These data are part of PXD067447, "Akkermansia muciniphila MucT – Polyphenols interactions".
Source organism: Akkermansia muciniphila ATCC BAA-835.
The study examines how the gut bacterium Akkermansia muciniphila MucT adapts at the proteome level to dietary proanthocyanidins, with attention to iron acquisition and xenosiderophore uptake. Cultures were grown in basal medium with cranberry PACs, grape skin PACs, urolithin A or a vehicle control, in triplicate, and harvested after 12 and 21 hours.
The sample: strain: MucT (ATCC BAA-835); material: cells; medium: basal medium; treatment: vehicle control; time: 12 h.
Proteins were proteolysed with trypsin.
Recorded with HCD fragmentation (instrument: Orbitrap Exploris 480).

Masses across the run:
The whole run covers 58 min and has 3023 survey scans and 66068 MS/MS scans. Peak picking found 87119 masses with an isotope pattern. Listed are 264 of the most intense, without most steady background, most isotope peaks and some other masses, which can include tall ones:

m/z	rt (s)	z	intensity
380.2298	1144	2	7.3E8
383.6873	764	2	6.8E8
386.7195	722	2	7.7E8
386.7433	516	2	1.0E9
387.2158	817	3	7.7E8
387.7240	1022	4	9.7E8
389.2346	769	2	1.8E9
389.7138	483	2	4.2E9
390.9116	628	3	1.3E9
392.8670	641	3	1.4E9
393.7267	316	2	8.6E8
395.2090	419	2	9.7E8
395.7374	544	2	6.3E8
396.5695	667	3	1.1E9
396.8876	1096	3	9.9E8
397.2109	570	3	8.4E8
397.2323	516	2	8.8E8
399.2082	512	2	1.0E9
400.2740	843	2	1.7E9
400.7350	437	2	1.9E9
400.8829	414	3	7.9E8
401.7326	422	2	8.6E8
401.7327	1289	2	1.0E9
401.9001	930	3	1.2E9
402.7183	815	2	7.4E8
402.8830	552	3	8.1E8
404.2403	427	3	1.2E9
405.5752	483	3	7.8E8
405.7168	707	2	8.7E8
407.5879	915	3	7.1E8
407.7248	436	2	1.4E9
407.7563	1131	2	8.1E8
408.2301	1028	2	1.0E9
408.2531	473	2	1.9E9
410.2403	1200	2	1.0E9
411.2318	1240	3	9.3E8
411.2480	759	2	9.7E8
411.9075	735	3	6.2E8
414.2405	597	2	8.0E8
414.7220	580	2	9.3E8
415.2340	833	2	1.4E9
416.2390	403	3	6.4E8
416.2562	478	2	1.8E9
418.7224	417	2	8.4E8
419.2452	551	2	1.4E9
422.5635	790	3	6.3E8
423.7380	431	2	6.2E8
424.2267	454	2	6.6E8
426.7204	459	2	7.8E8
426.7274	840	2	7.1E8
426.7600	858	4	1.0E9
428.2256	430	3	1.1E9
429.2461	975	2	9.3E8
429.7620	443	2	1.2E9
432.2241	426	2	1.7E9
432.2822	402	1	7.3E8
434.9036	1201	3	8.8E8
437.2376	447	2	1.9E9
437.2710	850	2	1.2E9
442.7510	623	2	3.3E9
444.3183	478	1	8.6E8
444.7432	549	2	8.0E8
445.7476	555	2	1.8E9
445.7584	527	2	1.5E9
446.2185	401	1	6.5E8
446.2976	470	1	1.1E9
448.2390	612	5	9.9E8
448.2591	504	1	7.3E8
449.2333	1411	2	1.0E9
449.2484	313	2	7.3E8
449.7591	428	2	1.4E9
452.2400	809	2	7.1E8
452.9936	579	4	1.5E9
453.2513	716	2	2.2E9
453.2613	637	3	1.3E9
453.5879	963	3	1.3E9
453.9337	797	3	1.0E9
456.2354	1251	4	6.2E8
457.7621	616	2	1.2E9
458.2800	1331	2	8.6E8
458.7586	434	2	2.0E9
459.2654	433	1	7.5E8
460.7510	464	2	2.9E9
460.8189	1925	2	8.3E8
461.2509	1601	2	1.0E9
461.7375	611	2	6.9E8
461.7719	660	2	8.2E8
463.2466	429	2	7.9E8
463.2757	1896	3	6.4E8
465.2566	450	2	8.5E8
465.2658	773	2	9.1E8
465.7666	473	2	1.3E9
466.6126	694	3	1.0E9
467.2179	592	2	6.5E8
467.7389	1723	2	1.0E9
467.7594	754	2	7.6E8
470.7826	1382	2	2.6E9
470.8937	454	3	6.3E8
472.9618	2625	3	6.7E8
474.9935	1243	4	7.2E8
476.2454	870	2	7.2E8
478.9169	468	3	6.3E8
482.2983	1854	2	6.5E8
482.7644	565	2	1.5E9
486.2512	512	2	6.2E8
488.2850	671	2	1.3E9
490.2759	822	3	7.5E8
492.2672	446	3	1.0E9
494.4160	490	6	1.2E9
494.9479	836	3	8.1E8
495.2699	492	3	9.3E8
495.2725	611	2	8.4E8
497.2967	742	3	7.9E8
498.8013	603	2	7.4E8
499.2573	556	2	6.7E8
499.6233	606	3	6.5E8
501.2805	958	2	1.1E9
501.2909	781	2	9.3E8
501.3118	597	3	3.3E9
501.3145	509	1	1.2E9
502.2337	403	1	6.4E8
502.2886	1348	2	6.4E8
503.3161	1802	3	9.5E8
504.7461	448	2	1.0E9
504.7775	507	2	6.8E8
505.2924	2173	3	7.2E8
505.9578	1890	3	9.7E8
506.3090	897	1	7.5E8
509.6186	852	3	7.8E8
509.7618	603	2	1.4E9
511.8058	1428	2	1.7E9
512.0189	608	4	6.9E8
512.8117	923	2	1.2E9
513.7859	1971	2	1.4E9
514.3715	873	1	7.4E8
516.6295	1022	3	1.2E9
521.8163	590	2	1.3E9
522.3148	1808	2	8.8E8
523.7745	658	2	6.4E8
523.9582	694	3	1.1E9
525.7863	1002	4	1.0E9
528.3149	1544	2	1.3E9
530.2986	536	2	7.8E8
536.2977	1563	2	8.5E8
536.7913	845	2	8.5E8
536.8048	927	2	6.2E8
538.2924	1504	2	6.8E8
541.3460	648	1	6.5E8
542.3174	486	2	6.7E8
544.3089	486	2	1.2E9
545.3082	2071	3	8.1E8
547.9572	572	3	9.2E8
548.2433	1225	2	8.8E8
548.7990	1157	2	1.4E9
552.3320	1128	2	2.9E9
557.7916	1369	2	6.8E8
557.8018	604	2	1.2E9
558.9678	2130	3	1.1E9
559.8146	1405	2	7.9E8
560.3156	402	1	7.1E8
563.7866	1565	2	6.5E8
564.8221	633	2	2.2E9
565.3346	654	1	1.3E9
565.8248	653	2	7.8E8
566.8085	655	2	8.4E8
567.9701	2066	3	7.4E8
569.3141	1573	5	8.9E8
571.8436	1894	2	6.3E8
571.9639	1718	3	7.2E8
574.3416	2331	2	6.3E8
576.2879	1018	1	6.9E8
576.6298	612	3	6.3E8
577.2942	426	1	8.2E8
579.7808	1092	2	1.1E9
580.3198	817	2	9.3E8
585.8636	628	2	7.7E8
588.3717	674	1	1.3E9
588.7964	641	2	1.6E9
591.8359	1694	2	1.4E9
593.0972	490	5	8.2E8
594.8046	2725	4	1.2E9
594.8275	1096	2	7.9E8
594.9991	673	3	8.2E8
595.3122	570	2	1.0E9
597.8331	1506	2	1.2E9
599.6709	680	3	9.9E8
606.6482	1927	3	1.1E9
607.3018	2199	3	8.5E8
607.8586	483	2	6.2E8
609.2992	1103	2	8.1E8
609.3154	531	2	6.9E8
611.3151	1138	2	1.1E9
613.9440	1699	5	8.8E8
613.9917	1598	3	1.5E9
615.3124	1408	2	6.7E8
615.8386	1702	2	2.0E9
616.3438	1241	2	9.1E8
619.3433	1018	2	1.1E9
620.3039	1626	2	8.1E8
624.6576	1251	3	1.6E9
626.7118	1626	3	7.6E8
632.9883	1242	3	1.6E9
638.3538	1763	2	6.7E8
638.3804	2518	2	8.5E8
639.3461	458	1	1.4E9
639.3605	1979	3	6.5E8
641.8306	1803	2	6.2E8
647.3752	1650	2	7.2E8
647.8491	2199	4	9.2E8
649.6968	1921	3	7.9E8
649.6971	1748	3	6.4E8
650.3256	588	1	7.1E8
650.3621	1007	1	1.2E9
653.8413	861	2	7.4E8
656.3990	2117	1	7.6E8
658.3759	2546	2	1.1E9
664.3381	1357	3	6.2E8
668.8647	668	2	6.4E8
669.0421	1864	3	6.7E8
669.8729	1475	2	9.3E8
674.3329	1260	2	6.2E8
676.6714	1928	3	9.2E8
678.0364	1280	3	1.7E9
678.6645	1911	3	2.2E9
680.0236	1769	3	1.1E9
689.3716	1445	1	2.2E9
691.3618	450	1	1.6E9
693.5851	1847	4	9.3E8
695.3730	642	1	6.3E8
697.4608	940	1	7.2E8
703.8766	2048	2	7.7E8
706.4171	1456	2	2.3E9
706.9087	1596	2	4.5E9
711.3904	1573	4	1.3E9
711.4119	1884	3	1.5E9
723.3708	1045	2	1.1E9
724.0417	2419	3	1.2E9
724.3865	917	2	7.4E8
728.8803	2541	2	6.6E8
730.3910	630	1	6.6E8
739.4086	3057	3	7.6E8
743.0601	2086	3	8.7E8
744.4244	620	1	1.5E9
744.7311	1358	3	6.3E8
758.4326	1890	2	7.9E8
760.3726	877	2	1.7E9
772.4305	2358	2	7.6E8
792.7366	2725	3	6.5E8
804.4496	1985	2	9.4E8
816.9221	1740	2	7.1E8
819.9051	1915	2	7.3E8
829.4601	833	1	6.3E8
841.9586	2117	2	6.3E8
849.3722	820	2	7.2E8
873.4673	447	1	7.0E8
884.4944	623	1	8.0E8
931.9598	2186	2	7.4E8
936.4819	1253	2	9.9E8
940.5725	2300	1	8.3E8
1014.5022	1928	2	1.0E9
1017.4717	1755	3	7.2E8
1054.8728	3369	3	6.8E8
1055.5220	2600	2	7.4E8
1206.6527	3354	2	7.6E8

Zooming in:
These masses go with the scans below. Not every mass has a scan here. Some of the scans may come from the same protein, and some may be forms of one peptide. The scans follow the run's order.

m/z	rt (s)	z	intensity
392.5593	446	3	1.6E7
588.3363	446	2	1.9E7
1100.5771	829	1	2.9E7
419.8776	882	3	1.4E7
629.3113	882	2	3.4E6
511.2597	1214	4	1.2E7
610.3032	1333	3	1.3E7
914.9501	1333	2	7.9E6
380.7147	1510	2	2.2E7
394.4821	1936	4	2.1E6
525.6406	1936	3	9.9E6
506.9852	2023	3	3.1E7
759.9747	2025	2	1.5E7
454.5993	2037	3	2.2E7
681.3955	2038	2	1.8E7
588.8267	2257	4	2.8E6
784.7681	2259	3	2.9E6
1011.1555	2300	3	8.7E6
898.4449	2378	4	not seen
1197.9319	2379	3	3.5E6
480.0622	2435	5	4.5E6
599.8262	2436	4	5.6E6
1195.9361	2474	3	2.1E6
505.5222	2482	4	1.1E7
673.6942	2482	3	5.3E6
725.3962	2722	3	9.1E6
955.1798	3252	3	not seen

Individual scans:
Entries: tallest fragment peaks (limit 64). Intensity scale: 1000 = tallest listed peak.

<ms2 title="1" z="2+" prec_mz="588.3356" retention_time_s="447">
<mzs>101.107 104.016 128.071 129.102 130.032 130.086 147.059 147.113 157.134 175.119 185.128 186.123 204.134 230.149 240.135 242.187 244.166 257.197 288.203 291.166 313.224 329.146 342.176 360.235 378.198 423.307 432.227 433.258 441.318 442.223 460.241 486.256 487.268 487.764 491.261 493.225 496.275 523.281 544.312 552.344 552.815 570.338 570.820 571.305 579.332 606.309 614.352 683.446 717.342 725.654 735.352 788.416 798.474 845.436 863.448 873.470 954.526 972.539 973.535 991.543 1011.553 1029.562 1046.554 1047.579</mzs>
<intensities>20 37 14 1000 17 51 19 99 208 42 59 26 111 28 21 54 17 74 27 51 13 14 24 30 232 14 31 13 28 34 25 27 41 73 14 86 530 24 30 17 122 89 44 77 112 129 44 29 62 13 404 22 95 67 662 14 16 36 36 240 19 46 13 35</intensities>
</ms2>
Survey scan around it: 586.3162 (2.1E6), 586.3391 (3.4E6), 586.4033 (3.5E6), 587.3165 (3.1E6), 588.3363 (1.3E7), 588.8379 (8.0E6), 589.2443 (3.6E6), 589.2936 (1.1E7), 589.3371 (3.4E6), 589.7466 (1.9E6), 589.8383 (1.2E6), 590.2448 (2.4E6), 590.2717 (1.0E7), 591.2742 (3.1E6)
Peaks accounted for: 147.113 -> y1, 204.134 -> y2, 291.166 -> y3, 378.198 -> y4, 493.225 -> y5, 606.309 -> y6, 735.352 -> y7, 863.448 -> y8, 432.227 -> y8++, 991.543 -> y9, 496.275 -> y9++, 552.815 -> y10++, 185.128 -> b2, 313.224 -> b3, 441.318 -> b4, 683.446 -> b6, 798.474 -> b7, 972.539 -> b9, 1029.562 -> b10, 129.102 -> y1-H2O, 130.086 -> y1-NH3, 186.123 -> y2-H2O, 717.342 -> y7-H2O, 845.436 -> y8-H2O, 973.535 -> y9-H2O, 487.268 -> y9-H2O++, 487.764 -> y9-NH3++, 423.307 -> b4-H2O, 954.526 -> b9-H2O, 1011.553 -> b10-H2O, 157.134 -> a2, 579.332 -> precursor-H2O++, 242.187 -> internal LK, 257.197 -> internal KK, 486.256 -> internal KELD, 101.107 -> imm. K
Matches:
* ALKKELDSSGK - 99%

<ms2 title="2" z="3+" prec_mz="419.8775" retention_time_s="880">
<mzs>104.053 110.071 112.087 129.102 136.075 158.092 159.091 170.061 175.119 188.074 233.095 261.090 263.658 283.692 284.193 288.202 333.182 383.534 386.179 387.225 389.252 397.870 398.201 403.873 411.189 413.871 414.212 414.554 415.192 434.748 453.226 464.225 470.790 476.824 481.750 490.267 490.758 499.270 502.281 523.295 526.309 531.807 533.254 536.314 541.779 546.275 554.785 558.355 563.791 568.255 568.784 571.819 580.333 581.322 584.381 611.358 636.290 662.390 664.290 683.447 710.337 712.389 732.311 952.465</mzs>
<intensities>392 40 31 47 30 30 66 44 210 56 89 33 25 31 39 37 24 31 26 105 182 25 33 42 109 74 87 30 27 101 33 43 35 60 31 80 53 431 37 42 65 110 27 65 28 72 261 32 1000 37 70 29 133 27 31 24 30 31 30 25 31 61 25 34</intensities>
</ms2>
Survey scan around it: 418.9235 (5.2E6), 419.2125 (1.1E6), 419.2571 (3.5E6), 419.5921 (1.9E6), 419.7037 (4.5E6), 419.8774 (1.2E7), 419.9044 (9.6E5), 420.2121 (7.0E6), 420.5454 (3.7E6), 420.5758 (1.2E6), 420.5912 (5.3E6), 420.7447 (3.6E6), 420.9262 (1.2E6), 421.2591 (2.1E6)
Peaks accounted for: 175.119 -> y1, 288.202 -> y2, 389.252 -> y3, 526.309 -> y4, 263.658 -> y4++, 712.389 -> y5, 434.748 -> y6++, 499.270 -> y7++, 333.182 -> y7+++, 563.791 -> y8++, 261.090 -> b2, 732.311 -> b5, 158.092 -> y1-NH3, 490.267 -> y7-H2O++, 490.758 -> y7-NH3++, 554.785 -> y8-H2O++, 533.254 -> b8-H2O++, 233.095 -> a2, 413.871 -> precursor-H2O+++, 415.192 -> internal EER, 104.053 -> imm. M, 110.071 -> imm. H, 112.087 -> imm. R-NH3, 159.091 -> imm. W
Matches:
* MEERWHTLR - 99%

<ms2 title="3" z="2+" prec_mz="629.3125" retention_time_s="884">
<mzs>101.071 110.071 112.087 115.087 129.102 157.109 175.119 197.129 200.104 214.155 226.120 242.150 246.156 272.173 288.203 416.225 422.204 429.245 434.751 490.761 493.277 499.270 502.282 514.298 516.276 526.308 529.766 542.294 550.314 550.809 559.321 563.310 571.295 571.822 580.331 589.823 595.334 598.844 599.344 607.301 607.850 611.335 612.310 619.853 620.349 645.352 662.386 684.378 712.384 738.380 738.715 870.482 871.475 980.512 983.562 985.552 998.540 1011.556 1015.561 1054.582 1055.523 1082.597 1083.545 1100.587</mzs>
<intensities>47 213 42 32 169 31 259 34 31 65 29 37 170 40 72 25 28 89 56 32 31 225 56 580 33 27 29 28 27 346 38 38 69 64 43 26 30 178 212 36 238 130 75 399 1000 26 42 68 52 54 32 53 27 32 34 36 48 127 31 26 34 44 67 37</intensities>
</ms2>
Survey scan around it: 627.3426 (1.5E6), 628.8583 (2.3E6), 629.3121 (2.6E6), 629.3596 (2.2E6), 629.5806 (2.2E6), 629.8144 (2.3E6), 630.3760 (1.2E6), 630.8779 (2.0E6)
The same neutral mass as scan 2, in a different charge state and at about the same time. The peaks in common include that scan's y1, y2, y4, y5, y6++ and y7++.
Peaks accounted for: 175.119 -> y1, 288.203 -> y2, 526.308 -> y4, 712.384 -> y5, 434.751 -> y6++, 499.270 -> y7++, 157.109 -> y1-H2O, 980.512 -> y7-NH3, 490.761 -> y7-NH3++, 110.071 -> imm. H, 112.087 -> imm. R-NH3
Matches:
* MEERWHTLR - 99%

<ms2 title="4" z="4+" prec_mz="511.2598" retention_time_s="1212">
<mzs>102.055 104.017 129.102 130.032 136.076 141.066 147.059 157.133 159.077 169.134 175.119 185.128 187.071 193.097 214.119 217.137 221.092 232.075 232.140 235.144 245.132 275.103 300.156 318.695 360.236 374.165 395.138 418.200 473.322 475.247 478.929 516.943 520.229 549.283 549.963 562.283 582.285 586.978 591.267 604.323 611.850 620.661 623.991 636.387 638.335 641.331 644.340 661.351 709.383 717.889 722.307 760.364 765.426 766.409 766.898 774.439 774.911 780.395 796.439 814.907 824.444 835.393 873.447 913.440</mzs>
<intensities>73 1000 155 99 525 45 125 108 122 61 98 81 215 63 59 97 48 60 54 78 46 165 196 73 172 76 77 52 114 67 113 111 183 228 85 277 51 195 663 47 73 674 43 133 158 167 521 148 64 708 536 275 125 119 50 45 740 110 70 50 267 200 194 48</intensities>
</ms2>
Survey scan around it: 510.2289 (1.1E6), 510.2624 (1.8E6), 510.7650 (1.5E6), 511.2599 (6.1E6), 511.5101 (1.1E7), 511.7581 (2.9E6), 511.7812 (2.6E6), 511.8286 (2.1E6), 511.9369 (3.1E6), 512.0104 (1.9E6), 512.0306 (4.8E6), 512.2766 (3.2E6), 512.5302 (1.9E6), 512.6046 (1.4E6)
Peaks accounted for: 175.119 -> y1, 232.140 -> y2, 360.236 -> y3, 473.322 -> y4, 636.387 -> y5, 318.695 -> y5++, 765.426 -> y6, 611.850 -> y10++, 717.889 -> y12++, 478.929 -> y12+++, 774.911 -> y13++, 516.943 -> y13+++, 824.444 -> y14++, 549.963 -> y14+++, 604.323 -> y15+++, 232.075 -> b2, 395.138 -> b3, 709.383 -> y12-NH3++, 147.059 -> a1, 102.055 -> imm. E, 136.076 -> imm. Y
Matches:
* C[+71.0371]GYVNPDRTTVEYIKGR - 75%

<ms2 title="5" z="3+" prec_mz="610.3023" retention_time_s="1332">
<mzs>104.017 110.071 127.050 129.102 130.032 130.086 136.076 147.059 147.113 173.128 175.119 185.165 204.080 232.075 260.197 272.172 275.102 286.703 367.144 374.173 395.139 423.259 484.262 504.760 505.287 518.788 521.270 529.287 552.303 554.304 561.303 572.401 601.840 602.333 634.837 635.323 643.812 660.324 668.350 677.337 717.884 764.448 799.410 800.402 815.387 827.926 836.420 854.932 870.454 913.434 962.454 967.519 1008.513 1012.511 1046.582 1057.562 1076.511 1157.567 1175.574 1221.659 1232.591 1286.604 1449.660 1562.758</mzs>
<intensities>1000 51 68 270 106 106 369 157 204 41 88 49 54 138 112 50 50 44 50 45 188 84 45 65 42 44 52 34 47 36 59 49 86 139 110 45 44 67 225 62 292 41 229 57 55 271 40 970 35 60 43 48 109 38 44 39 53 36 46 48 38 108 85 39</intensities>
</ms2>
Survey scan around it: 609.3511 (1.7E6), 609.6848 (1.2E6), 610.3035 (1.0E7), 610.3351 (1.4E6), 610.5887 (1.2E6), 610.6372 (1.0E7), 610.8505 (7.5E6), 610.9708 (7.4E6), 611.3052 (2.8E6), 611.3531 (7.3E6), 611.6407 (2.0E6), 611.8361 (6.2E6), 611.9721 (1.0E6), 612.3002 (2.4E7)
Peaks accounted for: 147.113 -> y1, 260.197 -> y2, 423.259 -> y3, 552.303 -> y4, 505.287 -> y8++, 668.350 -> y11++, 717.884 -> y12++, 799.410 -> y13++, 827.926 -> y14++, 232.075 -> b2, 395.139 -> b3, 129.102 -> y1-H2O, 130.086 -> y1-NH3, 147.059 -> a1, 204.080 -> a2, 367.144 -> a3, 136.076 -> imm. Y
Matches:
* C[+71.0371]GYVNPDRTTVEYIK - 90%

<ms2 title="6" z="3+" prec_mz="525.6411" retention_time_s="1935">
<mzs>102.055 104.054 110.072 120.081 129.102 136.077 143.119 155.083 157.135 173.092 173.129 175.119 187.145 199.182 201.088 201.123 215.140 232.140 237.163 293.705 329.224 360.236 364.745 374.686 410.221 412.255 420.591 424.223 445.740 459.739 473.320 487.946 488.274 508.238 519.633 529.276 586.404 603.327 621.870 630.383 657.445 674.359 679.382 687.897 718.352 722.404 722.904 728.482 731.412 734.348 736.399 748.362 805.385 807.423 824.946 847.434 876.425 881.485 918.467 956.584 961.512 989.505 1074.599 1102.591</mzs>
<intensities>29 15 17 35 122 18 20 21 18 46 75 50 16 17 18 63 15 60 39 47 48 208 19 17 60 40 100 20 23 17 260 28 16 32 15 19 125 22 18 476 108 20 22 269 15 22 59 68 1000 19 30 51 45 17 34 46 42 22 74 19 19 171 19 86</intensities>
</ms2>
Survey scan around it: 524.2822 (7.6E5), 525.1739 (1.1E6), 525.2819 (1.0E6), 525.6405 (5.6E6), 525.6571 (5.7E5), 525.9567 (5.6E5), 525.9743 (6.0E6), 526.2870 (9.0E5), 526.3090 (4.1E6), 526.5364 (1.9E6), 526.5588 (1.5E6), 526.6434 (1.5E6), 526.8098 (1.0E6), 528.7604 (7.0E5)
Peaks accounted for: 175.119 -> y1, 232.140 -> y2, 360.236 -> y3, 473.320 -> y4, 237.163 -> y4++, 586.404 -> y5, 293.705 -> y5++, 657.445 -> y6, 329.224 -> y6++, 728.482 -> y7, 364.745 -> y7++, 956.584 -> y9, 630.383 -> y11++, 420.591 -> y11+++, 687.897 -> y12++, 731.412 -> y13++, 487.946 -> y13+++, 201.123 -> b2, 748.362 -> b6, 374.686 -> b6++, 847.434 -> b7, 424.223 -> b7++, 918.467 -> b8, 459.739 -> b8++, 989.505 -> b9, 1102.591 -> b10, 621.870 -> y11-NH3++, 679.382 -> y12-NH3++, 722.404 -> y13-H2O++, 722.904 -> y13-NH3++, 173.129 -> a2, 961.512 -> a9, 1074.599 -> a10, 519.633 -> precursor-H2O+++, 102.055 -> imm. E, 120.081 -> imm. F
Matches:
* ISDFREVAALIKGR - 99%

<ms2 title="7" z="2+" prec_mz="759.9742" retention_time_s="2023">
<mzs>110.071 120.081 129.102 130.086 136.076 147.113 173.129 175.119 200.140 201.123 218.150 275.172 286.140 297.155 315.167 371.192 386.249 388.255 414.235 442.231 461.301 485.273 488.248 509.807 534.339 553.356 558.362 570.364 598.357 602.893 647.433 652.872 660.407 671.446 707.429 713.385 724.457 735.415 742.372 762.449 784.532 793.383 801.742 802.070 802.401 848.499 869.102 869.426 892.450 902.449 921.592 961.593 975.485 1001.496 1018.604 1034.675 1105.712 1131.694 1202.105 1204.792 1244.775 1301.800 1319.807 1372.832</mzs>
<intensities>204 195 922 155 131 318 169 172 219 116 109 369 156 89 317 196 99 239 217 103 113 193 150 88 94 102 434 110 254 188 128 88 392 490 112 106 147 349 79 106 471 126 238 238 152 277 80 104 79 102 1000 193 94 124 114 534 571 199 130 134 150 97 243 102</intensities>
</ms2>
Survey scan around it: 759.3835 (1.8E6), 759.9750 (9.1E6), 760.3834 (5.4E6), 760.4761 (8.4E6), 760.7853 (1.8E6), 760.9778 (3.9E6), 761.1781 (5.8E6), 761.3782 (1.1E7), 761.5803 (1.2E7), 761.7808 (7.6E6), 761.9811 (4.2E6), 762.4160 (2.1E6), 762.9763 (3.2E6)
Peaks accounted for: 147.113 -> y1, 218.150 -> y2, 275.172 -> y3, 388.255 -> y4, 558.362 -> y6, 671.446 -> y7, 784.532 -> y8, 921.592 -> y9, 461.301 -> y9++, 1034.675 -> y10, 1105.712 -> y11, 553.356 -> y11++, 602.893 -> y12++, 1319.807 -> y13, 660.407 -> y13++, 724.457 -> y14++, 200.140 -> b2, 315.167 -> b3, 414.235 -> b4, 485.273 -> b5, 598.357 -> b6, 735.415 -> b7, 848.499 -> b8, 961.593 -> b9, 1018.604 -> b10, 509.807 -> b10++, 1131.694 -> b11, 1244.775 -> b12, 1301.800 -> b13, 1372.832 -> b14, 129.102 -> y1-H2O, 130.086 -> y1-NH3, 201.123 -> y2-NH3, 297.155 -> b3-H2O, 570.364 -> a6, 286.140 -> internal DVA, 110.071 -> imm. H
Matches:
* AKDVALHIIGLLGAK - 99%

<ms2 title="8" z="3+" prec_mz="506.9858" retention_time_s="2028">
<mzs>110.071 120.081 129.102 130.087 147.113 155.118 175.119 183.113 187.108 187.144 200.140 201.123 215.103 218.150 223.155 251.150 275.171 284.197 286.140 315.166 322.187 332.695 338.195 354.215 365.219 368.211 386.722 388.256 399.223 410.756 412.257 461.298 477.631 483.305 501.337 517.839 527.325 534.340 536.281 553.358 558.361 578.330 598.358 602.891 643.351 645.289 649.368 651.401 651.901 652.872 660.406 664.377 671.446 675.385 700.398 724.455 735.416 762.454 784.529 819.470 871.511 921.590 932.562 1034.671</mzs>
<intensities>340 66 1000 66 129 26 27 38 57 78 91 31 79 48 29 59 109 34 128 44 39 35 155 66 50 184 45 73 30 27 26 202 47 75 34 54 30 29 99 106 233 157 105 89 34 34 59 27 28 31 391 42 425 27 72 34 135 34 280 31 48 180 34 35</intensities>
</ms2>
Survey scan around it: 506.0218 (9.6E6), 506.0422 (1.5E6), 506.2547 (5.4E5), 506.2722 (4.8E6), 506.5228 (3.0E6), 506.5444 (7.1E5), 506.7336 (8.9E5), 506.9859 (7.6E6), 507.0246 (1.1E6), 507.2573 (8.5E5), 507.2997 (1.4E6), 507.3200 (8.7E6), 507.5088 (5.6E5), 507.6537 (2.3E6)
The same neutral mass as scan 7, in a different charge state and at about the same time. The peaks in common include scan 7's y8, y9, y9++, y10, y11++, y12++, y13++ and y14++.
Peaks accounted for: 147.113 -> y1, 218.150 -> y2, 275.171 -> y3, 388.256 -> y4, 501.337 -> y5, 558.361 -> y6, 671.446 -> y7, 784.529 -> y8, 921.590 -> y9, 461.298 -> y9++, 1034.671 -> y10, 517.839 -> y10++, 553.358 -> y11++, 602.891 -> y12++, 660.406 -> y13++, 724.455 -> y14++, 483.305 -> y14+++, 200.140 -> b2, 315.166 -> b3, 598.358 -> b6, 735.416 -> b7, 368.211 -> b7++, 651.401 -> b13++, 129.102 -> y1-H2O, 130.087 -> y1-NH3, 201.123 -> y2-NH3, 183.113 -> b2-NH3, 187.108 -> internal DV-CO, 215.103 -> internal DV, 223.155 -> internal LH-CO, 251.150 -> internal LH, 284.197 -> internal VAL, 286.140 -> internal DVA, 322.187 -> internal ALH, 399.223 -> internal DVAL, 110.071 -> imm. H, 651.901 -> b13++ isotope
Matches:
* AKDVALHIIGLLGAK - 99%

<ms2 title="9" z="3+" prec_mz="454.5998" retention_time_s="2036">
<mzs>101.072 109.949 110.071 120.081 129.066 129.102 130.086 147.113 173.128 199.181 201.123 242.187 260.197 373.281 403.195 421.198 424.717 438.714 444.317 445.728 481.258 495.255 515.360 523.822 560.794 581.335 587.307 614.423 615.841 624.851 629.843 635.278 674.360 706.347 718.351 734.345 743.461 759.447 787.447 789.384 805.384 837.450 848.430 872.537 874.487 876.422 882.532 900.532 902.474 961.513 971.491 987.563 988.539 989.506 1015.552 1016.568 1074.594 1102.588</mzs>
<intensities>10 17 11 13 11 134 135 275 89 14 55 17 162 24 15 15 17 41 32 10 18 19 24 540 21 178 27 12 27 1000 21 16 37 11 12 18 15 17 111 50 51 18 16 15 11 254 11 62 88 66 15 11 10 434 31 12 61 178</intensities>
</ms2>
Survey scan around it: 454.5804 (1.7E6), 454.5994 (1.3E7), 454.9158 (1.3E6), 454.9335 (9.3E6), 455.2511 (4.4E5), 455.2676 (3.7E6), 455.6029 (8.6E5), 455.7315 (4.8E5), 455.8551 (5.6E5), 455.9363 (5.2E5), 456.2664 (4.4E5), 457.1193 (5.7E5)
Relative to scan 6, this peptide measures about 213.12 Da lighter. The peaks in common include scan 6's b2, b9 and b10. Shifted by that mass: scan 6's y3 to 147.113 (y1 here), y4 to 260.197 (y2 here), y5 to 373.281 (y3 here), y6 to 444.317 (y4 here), y7 to 515.360 (y5 here).
Peaks accounted for: 147.113 -> y1, 260.197 -> y2, 373.281 -> y3, 444.317 -> y4, 515.360 -> y5, 614.423 -> y6, 743.461 -> y7, 523.822 -> y9++, 581.335 -> y10++, 624.851 -> y11++, 201.123 -> b2, 989.506 -> b9, 495.255 -> b9++, 1102.588 -> b10, 129.102 -> y1-H2O, 130.086 -> y1-NH3, 242.187 -> y2-H2O, 882.532 -> y8-NH3, 615.841 -> y11-H2O++, 971.491 -> b9-H2O, 173.128 -> a2, 961.513 -> a9, 1074.594 -> a10, 120.081 -> imm. F
Matches:
* ISDFREVAALIK - 99%

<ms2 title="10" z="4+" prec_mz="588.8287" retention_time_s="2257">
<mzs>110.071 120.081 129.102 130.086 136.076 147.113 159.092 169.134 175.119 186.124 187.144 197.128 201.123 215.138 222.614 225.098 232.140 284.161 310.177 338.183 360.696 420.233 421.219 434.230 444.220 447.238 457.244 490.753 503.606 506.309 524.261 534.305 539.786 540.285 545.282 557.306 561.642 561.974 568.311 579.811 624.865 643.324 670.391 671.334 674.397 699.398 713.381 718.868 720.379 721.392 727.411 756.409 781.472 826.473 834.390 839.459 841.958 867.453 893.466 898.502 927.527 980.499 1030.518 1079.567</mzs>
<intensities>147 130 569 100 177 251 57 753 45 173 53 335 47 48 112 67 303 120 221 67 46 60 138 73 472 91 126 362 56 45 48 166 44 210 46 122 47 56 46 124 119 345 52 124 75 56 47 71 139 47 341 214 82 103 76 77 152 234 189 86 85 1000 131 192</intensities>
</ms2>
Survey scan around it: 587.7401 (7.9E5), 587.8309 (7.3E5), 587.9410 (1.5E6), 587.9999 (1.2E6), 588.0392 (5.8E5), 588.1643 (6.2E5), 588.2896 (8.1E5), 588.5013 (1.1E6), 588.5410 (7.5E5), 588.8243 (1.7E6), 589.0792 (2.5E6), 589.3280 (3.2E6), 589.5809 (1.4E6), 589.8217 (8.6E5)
Peaks accounted for: 175.119 -> y1, 232.140 -> y2, 444.220 -> y4, 222.614 -> y4++, 557.306 -> y5, 670.391 -> y6, 727.411 -> y7, 826.473 -> y8, 927.527 -> y9, 568.311 -> y11++, 718.868 -> y13++, 839.459 -> y15++, 186.124 -> b2, 713.381 -> b12++, 841.958 -> b15++, 561.642 -> b15+++, 898.502 -> b16++, 338.183 -> internal HTV, 110.071 -> imm. H, 120.081 -> imm. F, 159.092 -> imm. W, 561.974 -> b15+++ isotope
Matches:
* GKTLFQKIWDAHTVGILPDGR - 99%

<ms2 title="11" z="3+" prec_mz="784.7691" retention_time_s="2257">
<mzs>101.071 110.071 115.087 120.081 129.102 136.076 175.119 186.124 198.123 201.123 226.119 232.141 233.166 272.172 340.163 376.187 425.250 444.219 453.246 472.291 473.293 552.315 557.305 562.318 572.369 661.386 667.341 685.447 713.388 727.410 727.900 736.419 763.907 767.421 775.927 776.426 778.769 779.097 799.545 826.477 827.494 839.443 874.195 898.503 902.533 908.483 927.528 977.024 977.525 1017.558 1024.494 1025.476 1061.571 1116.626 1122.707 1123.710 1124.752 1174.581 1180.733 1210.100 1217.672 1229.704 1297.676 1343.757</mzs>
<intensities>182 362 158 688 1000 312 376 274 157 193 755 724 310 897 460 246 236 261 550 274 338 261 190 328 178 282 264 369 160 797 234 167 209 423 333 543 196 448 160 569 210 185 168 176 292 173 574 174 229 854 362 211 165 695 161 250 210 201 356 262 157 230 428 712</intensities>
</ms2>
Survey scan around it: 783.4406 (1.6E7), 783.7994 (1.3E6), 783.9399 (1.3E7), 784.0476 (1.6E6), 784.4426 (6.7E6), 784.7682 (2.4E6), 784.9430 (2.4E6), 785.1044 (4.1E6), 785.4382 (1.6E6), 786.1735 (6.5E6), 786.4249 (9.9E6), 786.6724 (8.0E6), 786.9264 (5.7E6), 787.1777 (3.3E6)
The same neutral mass as scan 10, in a different charge state and at about the same time. The peaks in common include that scan's b16++, y1, y2, y4, y5, y7, y8 and y9.
Peaks accounted for: 175.119 -> y1, 232.141 -> y2, 444.219 -> y4, 557.305 -> y5, 727.410 -> y7, 826.477 -> y8, 927.528 -> y9, 977.024 -> y17++, 186.124 -> b2, 1217.672 -> b10, 713.388 -> b12++, 763.907 -> b13++, 898.503 -> b16++, 778.769 -> precursor-H2O+++, 779.097 -> precursor-NH3+++, 101.071 -> imm. Q, 110.071 -> imm. H, 120.081 -> imm. F, 977.525 -> y17++ isotope
Matches:
* GKTLFQKIWDAHTVGILPDGR - 99%

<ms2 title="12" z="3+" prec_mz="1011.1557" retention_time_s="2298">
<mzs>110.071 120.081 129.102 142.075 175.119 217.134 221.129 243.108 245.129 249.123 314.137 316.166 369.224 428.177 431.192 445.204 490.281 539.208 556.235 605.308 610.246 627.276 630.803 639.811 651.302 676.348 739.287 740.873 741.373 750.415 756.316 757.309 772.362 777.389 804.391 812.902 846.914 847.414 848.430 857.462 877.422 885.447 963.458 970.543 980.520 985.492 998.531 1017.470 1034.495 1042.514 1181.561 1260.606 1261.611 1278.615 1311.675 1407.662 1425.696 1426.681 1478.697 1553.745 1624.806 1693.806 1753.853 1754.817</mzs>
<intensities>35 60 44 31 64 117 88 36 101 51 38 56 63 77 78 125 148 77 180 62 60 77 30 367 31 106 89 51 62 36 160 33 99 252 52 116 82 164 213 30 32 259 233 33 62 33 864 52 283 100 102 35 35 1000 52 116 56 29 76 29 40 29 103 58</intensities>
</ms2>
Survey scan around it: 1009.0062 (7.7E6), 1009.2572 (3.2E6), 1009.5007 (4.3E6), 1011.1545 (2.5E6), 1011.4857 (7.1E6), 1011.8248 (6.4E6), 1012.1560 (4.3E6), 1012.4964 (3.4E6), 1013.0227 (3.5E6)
Peaks accounted for: 175.119 -> y1, 490.281 -> y4, 605.308 -> y5, 676.348 -> y6, 777.389 -> y7, 848.430 -> y8, 963.458 -> y9, 1034.495 -> y10, 1181.561 -> y11, 1278.615 -> y12, 639.811 -> y12++, 1407.662 -> y13, 1478.697 -> y14, 1017.470 -> y19++, 249.123 -> b2, 772.362 -> b7, 885.447 -> b8, 998.531 -> b9, 1425.696 -> b13, 1553.745 -> b14, 1624.806 -> b15, 812.902 -> b15++, 1753.853 -> b16, 877.422 -> b16++, 1260.606 -> y12-H2O, 630.803 -> y12-H2O++, 980.520 -> b9-H2O, 804.391 -> b15-NH3++, 221.129 -> a2, 970.543 -> a9, 217.134 -> internal PF-CO, 243.108 -> internal NQ, 245.129 -> internal PF, 314.137 -> internal PTD, 316.166 -> internal PFA, 428.177 -> internal PTDN, 431.192 -> internal PFAD, 556.235 -> internal PTDNQ, 627.276 -> internal PTDNQA, 110.071 -> imm. H, 120.081 -> imm. F, 1261.611 -> y12-H2O isotope
Matches:
* TFATVDHIIPTDNQAEPFADATADAMIR - 99%

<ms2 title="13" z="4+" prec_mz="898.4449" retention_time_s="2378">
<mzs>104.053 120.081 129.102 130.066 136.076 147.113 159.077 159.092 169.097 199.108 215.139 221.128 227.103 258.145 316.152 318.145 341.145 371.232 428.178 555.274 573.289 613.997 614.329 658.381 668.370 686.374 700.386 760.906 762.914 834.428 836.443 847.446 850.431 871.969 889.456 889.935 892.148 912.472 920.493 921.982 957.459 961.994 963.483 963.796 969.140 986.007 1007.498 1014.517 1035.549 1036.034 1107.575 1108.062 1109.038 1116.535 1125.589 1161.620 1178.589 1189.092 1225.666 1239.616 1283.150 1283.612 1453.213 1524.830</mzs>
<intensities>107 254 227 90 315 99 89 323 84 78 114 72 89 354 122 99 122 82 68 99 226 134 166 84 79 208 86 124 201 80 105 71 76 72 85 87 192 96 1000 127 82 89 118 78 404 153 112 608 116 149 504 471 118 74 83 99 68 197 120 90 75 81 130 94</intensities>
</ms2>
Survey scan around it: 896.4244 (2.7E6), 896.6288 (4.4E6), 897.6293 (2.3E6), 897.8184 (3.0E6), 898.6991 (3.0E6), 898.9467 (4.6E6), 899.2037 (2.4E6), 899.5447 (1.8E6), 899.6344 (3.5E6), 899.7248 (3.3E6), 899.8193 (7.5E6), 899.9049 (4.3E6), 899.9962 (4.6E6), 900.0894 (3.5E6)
Peaks accounted for: 147.113 -> y1, 1524.830 -> y13, 762.914 -> y13++, 836.443 -> y14++, 871.969 -> y15++, 920.493 -> y16++, 613.997 -> y16+++, 986.007 -> y17++, 1014.517 -> y18++, 1107.575 -> y19++, 1189.092 -> y20++, 1239.616 -> y21++, 1283.150 -> y22++, 1453.213 -> y25++, 969.140 -> y25+++, 159.077 -> b2, 258.145 -> b3, 371.232 -> b4, 573.289 -> b6, 686.374 -> b7, 912.472 -> b9, 129.102 -> y1-H2O, 555.274 -> b6-H2O, 668.370 -> b7-H2O, 658.381 -> a7, 169.097 -> internal PA, 199.108 -> internal PE-CO, 227.103 -> internal PE, 316.152 -> internal LSD, 341.145 -> internal PEN, 428.178 -> internal PENS, 104.053 -> imm. M, 120.081 -> imm. F, 136.076 -> imm. Y, 159.092 -> imm. W, 614.329 -> y16+++ isotope
Matches:
* TGVLSDIPENSTYWGMPAFPYKDATRQYAALK - 99%

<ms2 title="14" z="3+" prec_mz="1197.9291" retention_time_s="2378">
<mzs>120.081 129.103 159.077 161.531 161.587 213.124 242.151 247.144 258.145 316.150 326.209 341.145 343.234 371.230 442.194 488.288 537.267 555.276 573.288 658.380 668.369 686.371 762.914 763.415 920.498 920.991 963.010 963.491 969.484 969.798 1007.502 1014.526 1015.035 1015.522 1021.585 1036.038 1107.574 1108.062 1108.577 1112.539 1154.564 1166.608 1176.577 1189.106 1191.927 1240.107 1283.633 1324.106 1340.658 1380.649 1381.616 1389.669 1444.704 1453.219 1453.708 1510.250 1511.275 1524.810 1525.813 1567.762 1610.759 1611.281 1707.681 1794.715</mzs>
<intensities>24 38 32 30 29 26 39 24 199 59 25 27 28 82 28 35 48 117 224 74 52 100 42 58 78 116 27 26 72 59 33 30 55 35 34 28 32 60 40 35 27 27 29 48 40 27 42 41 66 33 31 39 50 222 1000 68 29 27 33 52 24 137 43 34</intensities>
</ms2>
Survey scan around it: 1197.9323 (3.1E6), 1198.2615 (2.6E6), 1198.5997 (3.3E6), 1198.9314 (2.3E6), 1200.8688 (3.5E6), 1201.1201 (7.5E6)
Peaks accounted for: no assignments
Matches: none found

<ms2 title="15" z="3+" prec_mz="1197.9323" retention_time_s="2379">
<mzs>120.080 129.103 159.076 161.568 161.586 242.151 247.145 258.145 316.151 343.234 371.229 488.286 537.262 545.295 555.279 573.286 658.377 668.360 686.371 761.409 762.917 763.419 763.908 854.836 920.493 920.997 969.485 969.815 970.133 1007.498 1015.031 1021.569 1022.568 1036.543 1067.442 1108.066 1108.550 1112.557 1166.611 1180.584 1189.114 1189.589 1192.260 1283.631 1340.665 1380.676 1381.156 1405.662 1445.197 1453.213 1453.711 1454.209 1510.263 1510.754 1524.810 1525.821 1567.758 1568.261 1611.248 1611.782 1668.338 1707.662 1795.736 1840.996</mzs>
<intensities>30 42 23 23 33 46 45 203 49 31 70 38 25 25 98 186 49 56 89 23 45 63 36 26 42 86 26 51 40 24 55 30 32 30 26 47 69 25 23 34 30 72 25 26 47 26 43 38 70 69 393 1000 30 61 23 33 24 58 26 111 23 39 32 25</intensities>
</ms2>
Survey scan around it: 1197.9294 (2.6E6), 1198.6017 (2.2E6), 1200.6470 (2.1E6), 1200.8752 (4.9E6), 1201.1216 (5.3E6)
Against scan 13, this peptide measures about 1.02 Da heavier. Shared peaks include scan 13's b2, b3, b4, b6 and b7. Moved by the same mass, divided by the ion's charge: scan 13's y13 to 1525.821, y13++ to 763.419, y16++ to 920.997, y18++ to 1015.031, y19++ to 1108.066.
Peaks accounted for: 1022.568 -> y9, 1525.821 -> y13, 763.419 -> y13++, 1840.996 -> y16, 920.997 -> y16++, 1015.031 -> y18++, 1108.066 -> y19++, 1189.589 -> y20++, 1283.631 -> y22++, 1340.665 -> y23++, 1453.711 -> y25++, 1510.263 -> y26++, 1567.758 -> y27++, 1611.248 -> y28++, 159.076 -> b2, 258.145 -> b3, 371.229 -> b4, 573.286 -> b6, 686.371 -> b7, 129.103 -> y1-H2O, 1180.584 -> y20-H2O++, 1445.197 -> y25-NH3++, 555.279 -> b6-H2O, 668.360 -> b7-H2O, 343.234 -> a4, 545.295 -> a6, 658.377 -> a7, 1192.260 -> precursor-NH3+++, 316.151 -> internal LSD, 120.080 -> imm. F, 1454.209 -> y25++ isotope, 1510.754 -> y26++ isotope, 1568.261 -> y27++ isotope
Matches:
* TGVLSDIPENSTYWGMPAFPYKDATRQ[+0.9840]YAALK - 75%

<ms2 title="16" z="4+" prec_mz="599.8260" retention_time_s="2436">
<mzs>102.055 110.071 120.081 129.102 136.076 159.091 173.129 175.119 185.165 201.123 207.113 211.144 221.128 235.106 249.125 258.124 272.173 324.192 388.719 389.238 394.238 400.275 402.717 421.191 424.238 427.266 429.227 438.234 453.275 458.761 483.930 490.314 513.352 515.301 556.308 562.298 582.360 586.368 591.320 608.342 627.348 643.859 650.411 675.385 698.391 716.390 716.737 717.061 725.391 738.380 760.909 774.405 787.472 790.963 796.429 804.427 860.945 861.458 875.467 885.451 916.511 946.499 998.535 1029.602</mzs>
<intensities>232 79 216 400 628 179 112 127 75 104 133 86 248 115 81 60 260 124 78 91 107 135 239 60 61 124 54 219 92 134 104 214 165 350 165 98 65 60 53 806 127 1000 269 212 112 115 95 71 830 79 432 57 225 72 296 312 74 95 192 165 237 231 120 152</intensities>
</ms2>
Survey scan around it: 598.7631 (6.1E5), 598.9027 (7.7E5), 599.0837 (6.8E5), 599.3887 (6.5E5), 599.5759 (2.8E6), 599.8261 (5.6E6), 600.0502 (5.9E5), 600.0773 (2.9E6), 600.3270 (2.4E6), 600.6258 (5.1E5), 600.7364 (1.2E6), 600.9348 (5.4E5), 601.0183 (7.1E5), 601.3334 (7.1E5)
Peaks accounted for: 175.119 -> y1, 272.173 -> y2, 513.352 -> y4, 650.411 -> y5, 787.472 -> y6, 394.238 -> y6++, 916.511 -> y7, 458.761 -> y7++, 1029.602 -> y8, 515.301 -> y8++, 608.342 -> y9++, 643.859 -> y10++, 725.391 -> y11++, 483.930 -> y11+++, 760.909 -> y12++, 796.429 -> y13++, 860.945 -> y14++, 716.390 -> y19+++, 249.125 -> b2, 562.298 -> b6, 675.385 -> b7, 804.427 -> b8, 402.717 -> b8++, 875.467 -> b9, 438.234 -> b9++, 946.499 -> b10, 429.227 -> b9-H2O++, 221.128 -> a2, 258.124 -> internal AW, 102.055 -> imm. E, 110.071 -> imm. H, 120.081 -> imm. F, 136.076 -> imm. Y, 159.091 -> imm. W
Matches:
* TFKAGGLEAAYAWIEHHLKPR isolated at M+1 - 99%

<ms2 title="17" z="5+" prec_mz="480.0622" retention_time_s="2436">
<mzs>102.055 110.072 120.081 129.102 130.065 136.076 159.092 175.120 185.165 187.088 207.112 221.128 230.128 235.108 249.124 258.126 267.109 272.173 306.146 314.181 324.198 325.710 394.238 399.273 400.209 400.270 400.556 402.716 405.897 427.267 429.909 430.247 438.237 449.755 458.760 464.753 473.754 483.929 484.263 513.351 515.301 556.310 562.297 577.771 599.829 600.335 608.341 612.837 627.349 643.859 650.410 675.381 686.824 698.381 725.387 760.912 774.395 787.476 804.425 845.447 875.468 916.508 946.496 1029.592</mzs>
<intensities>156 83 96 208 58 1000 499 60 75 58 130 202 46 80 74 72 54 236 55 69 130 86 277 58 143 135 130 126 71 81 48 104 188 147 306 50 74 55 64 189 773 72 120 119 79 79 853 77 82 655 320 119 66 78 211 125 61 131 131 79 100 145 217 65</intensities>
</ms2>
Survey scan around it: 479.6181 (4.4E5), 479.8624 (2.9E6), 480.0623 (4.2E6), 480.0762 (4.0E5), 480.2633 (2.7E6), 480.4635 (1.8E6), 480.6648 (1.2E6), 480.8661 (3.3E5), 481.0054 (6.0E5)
Peaks accounted for: 175.120 -> y1, 272.173 -> y2, 400.270 -> y3, 513.351 -> y4, 650.410 -> y5, 325.710 -> y5++, 787.476 -> y6, 394.238 -> y6++, 916.508 -> y7, 458.760 -> y7++, 1029.592 -> y8, 515.301 -> y8++, 608.341 -> y9++, 405.897 -> y9+++, 643.859 -> y10++, 725.387 -> y11++, 483.929 -> y11+++, 760.912 -> y12++, 249.124 -> b2, 562.297 -> b6, 675.381 -> b7, 804.425 -> b8, 402.716 -> b8++, 875.468 -> b9, 438.237 -> b9++, 946.496 -> b10, 473.754 -> b10++, 449.755 -> y7-H2O++, 599.829 -> y9-NH3++, 430.247 -> b4-H2O, 464.753 -> b10-H2O++, 221.128 -> a2, 207.112 -> internal AY-CO, 230.128 -> internal AW-CO, 235.108 -> internal AY, 258.126 -> internal AW, 267.109 -> internal EH, 306.146 -> internal AAY, 314.181 -> internal KAGG, 102.055 -> imm. E, 110.072 -> imm. H, 120.081 -> imm. F, 136.076 -> imm. Y, 159.092 -> imm. W, 484.263 -> y11+++ isotope, 600.335 -> y9-NH3++ isotope
Matches:
* TFKAGGLEAAYAWIEHHLKPR isolated at M+1 - 99%

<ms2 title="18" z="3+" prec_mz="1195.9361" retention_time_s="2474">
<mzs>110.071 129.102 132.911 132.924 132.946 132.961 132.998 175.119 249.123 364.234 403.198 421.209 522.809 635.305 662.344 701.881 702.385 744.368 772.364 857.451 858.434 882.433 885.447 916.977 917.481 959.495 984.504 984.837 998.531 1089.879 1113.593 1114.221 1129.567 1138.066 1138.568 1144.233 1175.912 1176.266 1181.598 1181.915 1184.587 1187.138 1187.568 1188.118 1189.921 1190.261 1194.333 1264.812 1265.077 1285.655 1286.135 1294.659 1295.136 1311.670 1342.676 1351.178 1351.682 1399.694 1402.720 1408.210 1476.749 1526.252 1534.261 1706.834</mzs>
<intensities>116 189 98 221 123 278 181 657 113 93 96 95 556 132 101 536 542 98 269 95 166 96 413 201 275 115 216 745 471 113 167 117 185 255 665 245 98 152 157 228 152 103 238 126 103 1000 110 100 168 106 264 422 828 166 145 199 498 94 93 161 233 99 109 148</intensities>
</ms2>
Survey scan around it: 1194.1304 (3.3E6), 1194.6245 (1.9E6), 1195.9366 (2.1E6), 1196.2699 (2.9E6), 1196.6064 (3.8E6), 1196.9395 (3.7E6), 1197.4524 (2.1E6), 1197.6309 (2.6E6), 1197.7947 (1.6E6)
Compared with scan 12, the neutral mass is about 554.34 Da heavier. The peaks in common include that scan's b2, b7, b8, b9 and y1. Shifted by that mass, divided by the ion's charge: that scan's y12++ to 916.977 (y16++ here).
Peaks accounted for: 175.119 -> y1, 522.809 -> y8++, 701.881 -> y12++, 916.977 -> y16++, 1138.066 -> y20++, 1351.178 -> y24++, 249.123 -> b2, 421.209 -> b4, 635.305 -> b6, 772.364 -> b7, 885.447 -> b8, 998.531 -> b9, 1311.670 -> b12, 403.198 -> b4-H2O, 744.368 -> a7, 857.451 -> a8, 1189.921 -> precursor-H2O+++, 1190.261 -> precursor-NH3+++, 364.234 -> internal HII, 110.071 -> imm. H, 702.385 -> y12++ isotope, 917.481 -> y16++ isotope, 1138.568 -> y20++ isotope, 1351.682 -> y24++ isotope
Matches:
* TFATVDHIIPTDNQAEPFADATADAMIRELRR - 90%

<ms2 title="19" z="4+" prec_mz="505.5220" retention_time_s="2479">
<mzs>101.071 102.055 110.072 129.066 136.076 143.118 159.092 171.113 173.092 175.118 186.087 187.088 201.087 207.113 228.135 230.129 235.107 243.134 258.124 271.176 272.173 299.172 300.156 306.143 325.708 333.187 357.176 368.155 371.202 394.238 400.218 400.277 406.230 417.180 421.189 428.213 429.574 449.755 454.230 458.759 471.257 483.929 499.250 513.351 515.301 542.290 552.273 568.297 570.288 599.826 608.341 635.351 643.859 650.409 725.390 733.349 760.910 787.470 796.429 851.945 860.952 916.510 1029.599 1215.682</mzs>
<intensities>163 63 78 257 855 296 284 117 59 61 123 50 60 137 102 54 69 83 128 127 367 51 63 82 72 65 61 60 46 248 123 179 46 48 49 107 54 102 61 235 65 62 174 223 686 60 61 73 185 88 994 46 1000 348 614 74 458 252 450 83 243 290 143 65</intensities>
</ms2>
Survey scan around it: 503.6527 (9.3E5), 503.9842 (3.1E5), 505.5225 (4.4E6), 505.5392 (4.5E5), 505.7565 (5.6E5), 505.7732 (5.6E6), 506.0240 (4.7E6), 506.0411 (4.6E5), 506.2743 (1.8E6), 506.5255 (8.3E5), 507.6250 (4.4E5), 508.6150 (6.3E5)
Peaks accounted for: 175.118 -> y1, 272.173 -> y2, 513.351 -> y4, 650.409 -> y5, 325.708 -> y5++, 787.470 -> y6, 394.238 -> y6++, 916.510 -> y7, 458.759 -> y7++, 1029.599 -> y8, 515.301 -> y8++, 1215.682 -> y9, 608.341 -> y9++, 643.859 -> y10++, 429.574 -> y10+++, 725.390 -> y11++, 483.929 -> y11+++, 760.910 -> y12++, 796.429 -> y13++, 860.952 -> y14++, 129.066 -> b2, 186.087 -> b3, 299.172 -> b4, 428.213 -> b5, 499.250 -> b6, 570.288 -> b7, 733.349 -> b8, 449.755 -> y7-H2O++, 599.826 -> y9-NH3++, 635.351 -> y10-NH3++, 851.945 -> y14-H2O++, 552.273 -> b7-H2O, 101.071 -> a2, 271.176 -> a4, 400.218 -> a5, 471.257 -> a6, 542.290 -> a7, 143.118 -> internal GL-CO, 171.113 -> internal GL, 173.092 -> internal EA-CO, 201.087 -> internal EA, 207.113 -> internal AY-CO, 228.135 -> internal GGL, 230.129 -> internal AW-CO, 235.107 -> internal AY, 243.134 -> internal LE, 258.124 -> internal AW, 300.156 -> internal GLE, 306.143 -> internal AAY, 357.176 -> internal GGLE, 421.189 -> internal YAW, 102.055 -> imm. E, 110.072 -> imm. H, 136.076 -> imm. Y, 159.092 -> imm. W
Matches:
* AGGLEAAYAWIEHHLKPR - 99%

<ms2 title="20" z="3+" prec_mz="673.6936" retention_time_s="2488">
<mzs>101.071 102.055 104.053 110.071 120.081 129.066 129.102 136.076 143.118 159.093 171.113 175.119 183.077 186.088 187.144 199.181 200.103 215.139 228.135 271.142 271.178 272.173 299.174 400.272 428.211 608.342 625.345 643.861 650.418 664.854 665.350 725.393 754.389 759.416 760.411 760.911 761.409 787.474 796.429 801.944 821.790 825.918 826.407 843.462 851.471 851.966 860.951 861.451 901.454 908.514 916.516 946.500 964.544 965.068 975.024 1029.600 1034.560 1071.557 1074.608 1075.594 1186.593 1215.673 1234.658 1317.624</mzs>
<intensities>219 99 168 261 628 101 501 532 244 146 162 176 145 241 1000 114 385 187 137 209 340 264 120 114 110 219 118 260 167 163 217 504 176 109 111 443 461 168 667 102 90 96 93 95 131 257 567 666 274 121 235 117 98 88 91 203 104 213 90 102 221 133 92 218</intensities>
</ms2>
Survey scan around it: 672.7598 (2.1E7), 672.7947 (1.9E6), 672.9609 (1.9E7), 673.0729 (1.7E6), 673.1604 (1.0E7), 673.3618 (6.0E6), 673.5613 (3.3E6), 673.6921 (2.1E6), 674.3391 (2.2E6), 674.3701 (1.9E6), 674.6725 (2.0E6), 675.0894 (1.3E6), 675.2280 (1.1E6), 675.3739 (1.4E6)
The same neutral mass as scan 19, at another charge and at about the same time. Recurring here: scan 19's y8, y9, y9++, y10++, y11++, y12++, y13++ and y14++.
Peaks accounted for: 175.119 -> y1, 272.173 -> y2, 400.272 -> y3, 650.418 -> y5, 787.474 -> y6, 916.516 -> y7, 1029.600 -> y8, 1215.673 -> y9, 608.342 -> y9++, 643.861 -> y10++, 725.393 -> y11++, 760.911 -> y12++, 796.429 -> y13++, 860.951 -> y14++, 129.066 -> b2, 186.088 -> b3, 299.174 -> b4, 428.211 -> b5, 101.071 -> a2, 271.178 -> a4, 228.135 -> internal GGL, 102.055 -> imm. E, 110.071 -> imm. H, 136.076 -> imm. Y, 159.093 -> imm. W, 761.409 -> y12++ isotope, 861.451 -> y14++ isotope
Matches:
* AGGLEAAYAWIEHHLKPR - 99%
Further peaks fit a co-eluting peptide: AQAVGLYMDGLFEEAHLR (3+), giving 200.103 -> b2, 271.142 -> b3, 625.345 -> y5, 754.389 -> y6, 901.454 -> y7, 1071.557 -> y9, 1186.593 -> y10, 1317.624 -> y11

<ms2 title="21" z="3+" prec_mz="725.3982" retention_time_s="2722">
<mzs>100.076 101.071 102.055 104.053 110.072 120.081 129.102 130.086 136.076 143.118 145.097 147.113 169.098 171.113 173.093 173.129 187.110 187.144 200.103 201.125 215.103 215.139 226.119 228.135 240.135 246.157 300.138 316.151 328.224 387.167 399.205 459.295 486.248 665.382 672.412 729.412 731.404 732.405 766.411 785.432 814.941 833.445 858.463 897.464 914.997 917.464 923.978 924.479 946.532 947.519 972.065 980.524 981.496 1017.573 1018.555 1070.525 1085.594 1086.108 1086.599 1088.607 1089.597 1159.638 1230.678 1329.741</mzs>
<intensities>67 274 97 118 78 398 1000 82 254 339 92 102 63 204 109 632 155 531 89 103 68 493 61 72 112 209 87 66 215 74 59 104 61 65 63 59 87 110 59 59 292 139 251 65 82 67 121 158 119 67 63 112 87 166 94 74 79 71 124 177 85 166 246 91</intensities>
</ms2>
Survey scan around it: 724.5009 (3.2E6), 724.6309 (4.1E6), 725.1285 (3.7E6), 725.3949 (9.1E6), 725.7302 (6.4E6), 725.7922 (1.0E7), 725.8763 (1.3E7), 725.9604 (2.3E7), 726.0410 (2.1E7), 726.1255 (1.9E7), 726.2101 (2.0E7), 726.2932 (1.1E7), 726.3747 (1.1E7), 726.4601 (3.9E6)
Peaks accounted for: 246.157 -> y2, 732.405 -> y7, 833.445 -> y8, 946.532 -> y9, 1017.573 -> y10, 1088.607 -> y11, 1159.638 -> y12, 1230.678 -> y13, 1329.741 -> y14, 665.382 -> y14++, 766.411 -> y16++, 814.941 -> y17++, 858.463 -> y18++, 923.978 -> y19++, 980.524 -> y20++, 215.139 -> b2, 328.224 -> b3, 187.144 -> a2, 300.138 -> internal PAM, 387.167 -> internal MSPA, 399.205 -> internal PAMV, 104.053 -> imm. M, 924.479 -> y19++ isotope
Matches:
* TLLMSPAMVAAAALTGKVSDAR - 99%

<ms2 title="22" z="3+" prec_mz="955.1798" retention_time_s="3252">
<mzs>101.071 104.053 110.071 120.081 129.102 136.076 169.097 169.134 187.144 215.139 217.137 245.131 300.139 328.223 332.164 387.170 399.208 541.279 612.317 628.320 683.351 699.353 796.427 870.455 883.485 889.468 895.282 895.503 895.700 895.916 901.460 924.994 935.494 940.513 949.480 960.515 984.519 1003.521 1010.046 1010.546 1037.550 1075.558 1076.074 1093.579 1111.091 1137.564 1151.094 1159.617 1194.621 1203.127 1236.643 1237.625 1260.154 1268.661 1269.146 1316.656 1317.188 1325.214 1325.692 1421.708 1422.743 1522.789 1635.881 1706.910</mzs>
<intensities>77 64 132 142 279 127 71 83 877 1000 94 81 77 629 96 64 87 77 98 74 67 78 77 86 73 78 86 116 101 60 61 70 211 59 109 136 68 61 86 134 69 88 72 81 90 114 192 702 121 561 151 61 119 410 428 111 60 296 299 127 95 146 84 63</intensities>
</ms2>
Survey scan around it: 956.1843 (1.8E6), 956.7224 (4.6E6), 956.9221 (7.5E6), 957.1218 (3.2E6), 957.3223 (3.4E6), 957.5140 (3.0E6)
Relative to scan 21, this peptide measures about 689.34 Da heavier. The peaks in common include that scan's b2 and b3. Moved by the same mass, divided by the ion's charge: scan 21's y2 to 935.494 (y8 here), y8 to 1522.789 (y14 here), y9 to 1635.881 (y15 here), y10 to 1706.910 (y16 here), y14++ to 1010.046 (y20++ here).
Peaks accounted for: 935.494 -> y8, 1137.564 -> y10, 1236.643 -> y11, 1522.789 -> y14, 1635.881 -> y15, 1706.910 -> y16, 889.468 -> y17++, 924.994 -> y18++, 960.515 -> y19++, 1010.046 -> y20++, 1075.558 -> y21++, 1111.091 -> y22++, 1159.617 -> y23++, 1203.127 -> y24++, 1268.661 -> y25++, 1325.214 -> y26++, 215.139 -> b2, 328.223 -> b3, 1151.094 -> y23-NH3++, 1194.621 -> y24-NH3++, 1260.154 -> y25-NH3++, 187.144 -> a2, 169.097 -> internal PA, 217.137 -> internal LM-CO, 245.131 -> internal LM, 300.139 -> internal PAM, 332.164 -> internal LMS, 387.170 -> internal MSPA, 399.208 -> internal PAMV, 541.279 -> internal PAMVAA, 104.053 -> imm. M, 120.081 -> imm. F, 1010.546 -> y20++ isotope
Matches:
* TLLMSPAMVAAAALTGKVSDAREVFSLN - 99%

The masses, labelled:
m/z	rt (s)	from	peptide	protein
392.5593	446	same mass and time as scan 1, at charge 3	ALKKELDSSGK	lpxD
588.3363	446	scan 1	ALKKELDSSGK	lpxD
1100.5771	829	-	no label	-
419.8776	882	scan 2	MEERWHTLR	Uncharacterized protein (B2UPT9)
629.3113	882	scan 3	MEERWHTLR	Uncharacterized protein (B2UPT9)
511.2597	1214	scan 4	C[+71.0371]GYVNPDRTTVEYIKGR (uncertain)	leuC, if the peptide is right
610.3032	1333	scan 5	C[+71.0371]GYVNPDRTTVEYIK	leuC
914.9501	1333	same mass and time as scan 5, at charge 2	C[+71.0371]GYVNPDRTTVEYIK	leuC
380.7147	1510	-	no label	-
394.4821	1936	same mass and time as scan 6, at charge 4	ISDFREVAALIKGR	leuC
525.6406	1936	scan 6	ISDFREVAALIKGR	leuC
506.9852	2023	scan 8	AKDVALHIIGLLGAK	leuC
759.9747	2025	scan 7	AKDVALHIIGLLGAK	leuC
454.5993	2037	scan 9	ISDFREVAALIK	leuC
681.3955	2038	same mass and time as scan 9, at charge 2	ISDFREVAALIK	leuC
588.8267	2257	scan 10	GKTLFQKIWDAHTVGILPDGR	leuC
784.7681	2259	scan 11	GKTLFQKIWDAHTVGILPDGR	leuC
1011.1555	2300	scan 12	TFATVDHIIPTDNQAEPFADATADAMIR	leuC
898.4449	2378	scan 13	TGVLSDIPENSTYWGMPAFPYKDATRQYAALK	lpxD
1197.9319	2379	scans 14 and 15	TGVLSDIPENSTYWGMPAFPYKDATRQ[+0.9840]YAALK (uncertain)	lpxD, if the peptide is right
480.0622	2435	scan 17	TFKAGGLEAAYAWIEHHLKPR isolated at M+1	Uncharacterized protein (B2UPT9)
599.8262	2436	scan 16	TFKAGGLEAAYAWIEHHLKPR isolated at M+1	Uncharacterized protein (B2UPT9)
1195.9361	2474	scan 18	TFATVDHIIPTDNQAEPFADATADAMIRELRR	leuC
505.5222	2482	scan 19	AGGLEAAYAWIEHHLKPR	Uncharacterized protein (B2UPT9)
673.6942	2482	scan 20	AGGLEAAYAWIEHHLKPR	Uncharacterized protein (B2UPT9)
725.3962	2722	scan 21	TLLMSPAMVAAAALTGKVSDAR	leuC
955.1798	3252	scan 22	TLLMSPAMVAAAALTGKVSDAREVFSLN	leuC

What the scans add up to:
- Scans 1 and 13: 2 peptides of UDP-3-O-acylglucosamine N-acyltransferase (lpxD, B2UND2). These scans cover residues 293-324 and 335-345 of its 345 residues. Scan 15 may belong here too.
- Scans 2, 3, 16, 17, 19 and 20: 3 peptides of Uncharacterized protein (Amuc_2160, B2UPT9). These scans cover residues 69-98 of its 103 residues.
- Scans 5, 6, 7, 8, 9, 10, 11, 12, 18, 21 and 22: 9 peptides of 3-isopropylmalate dehydratase large subunit (leuC, B2UPW8). These scans cover residues 2-22, 57-88, 180-194, 230-244, 352-365 and 443-470 of its 470 residues. Scan 4 may belong here too.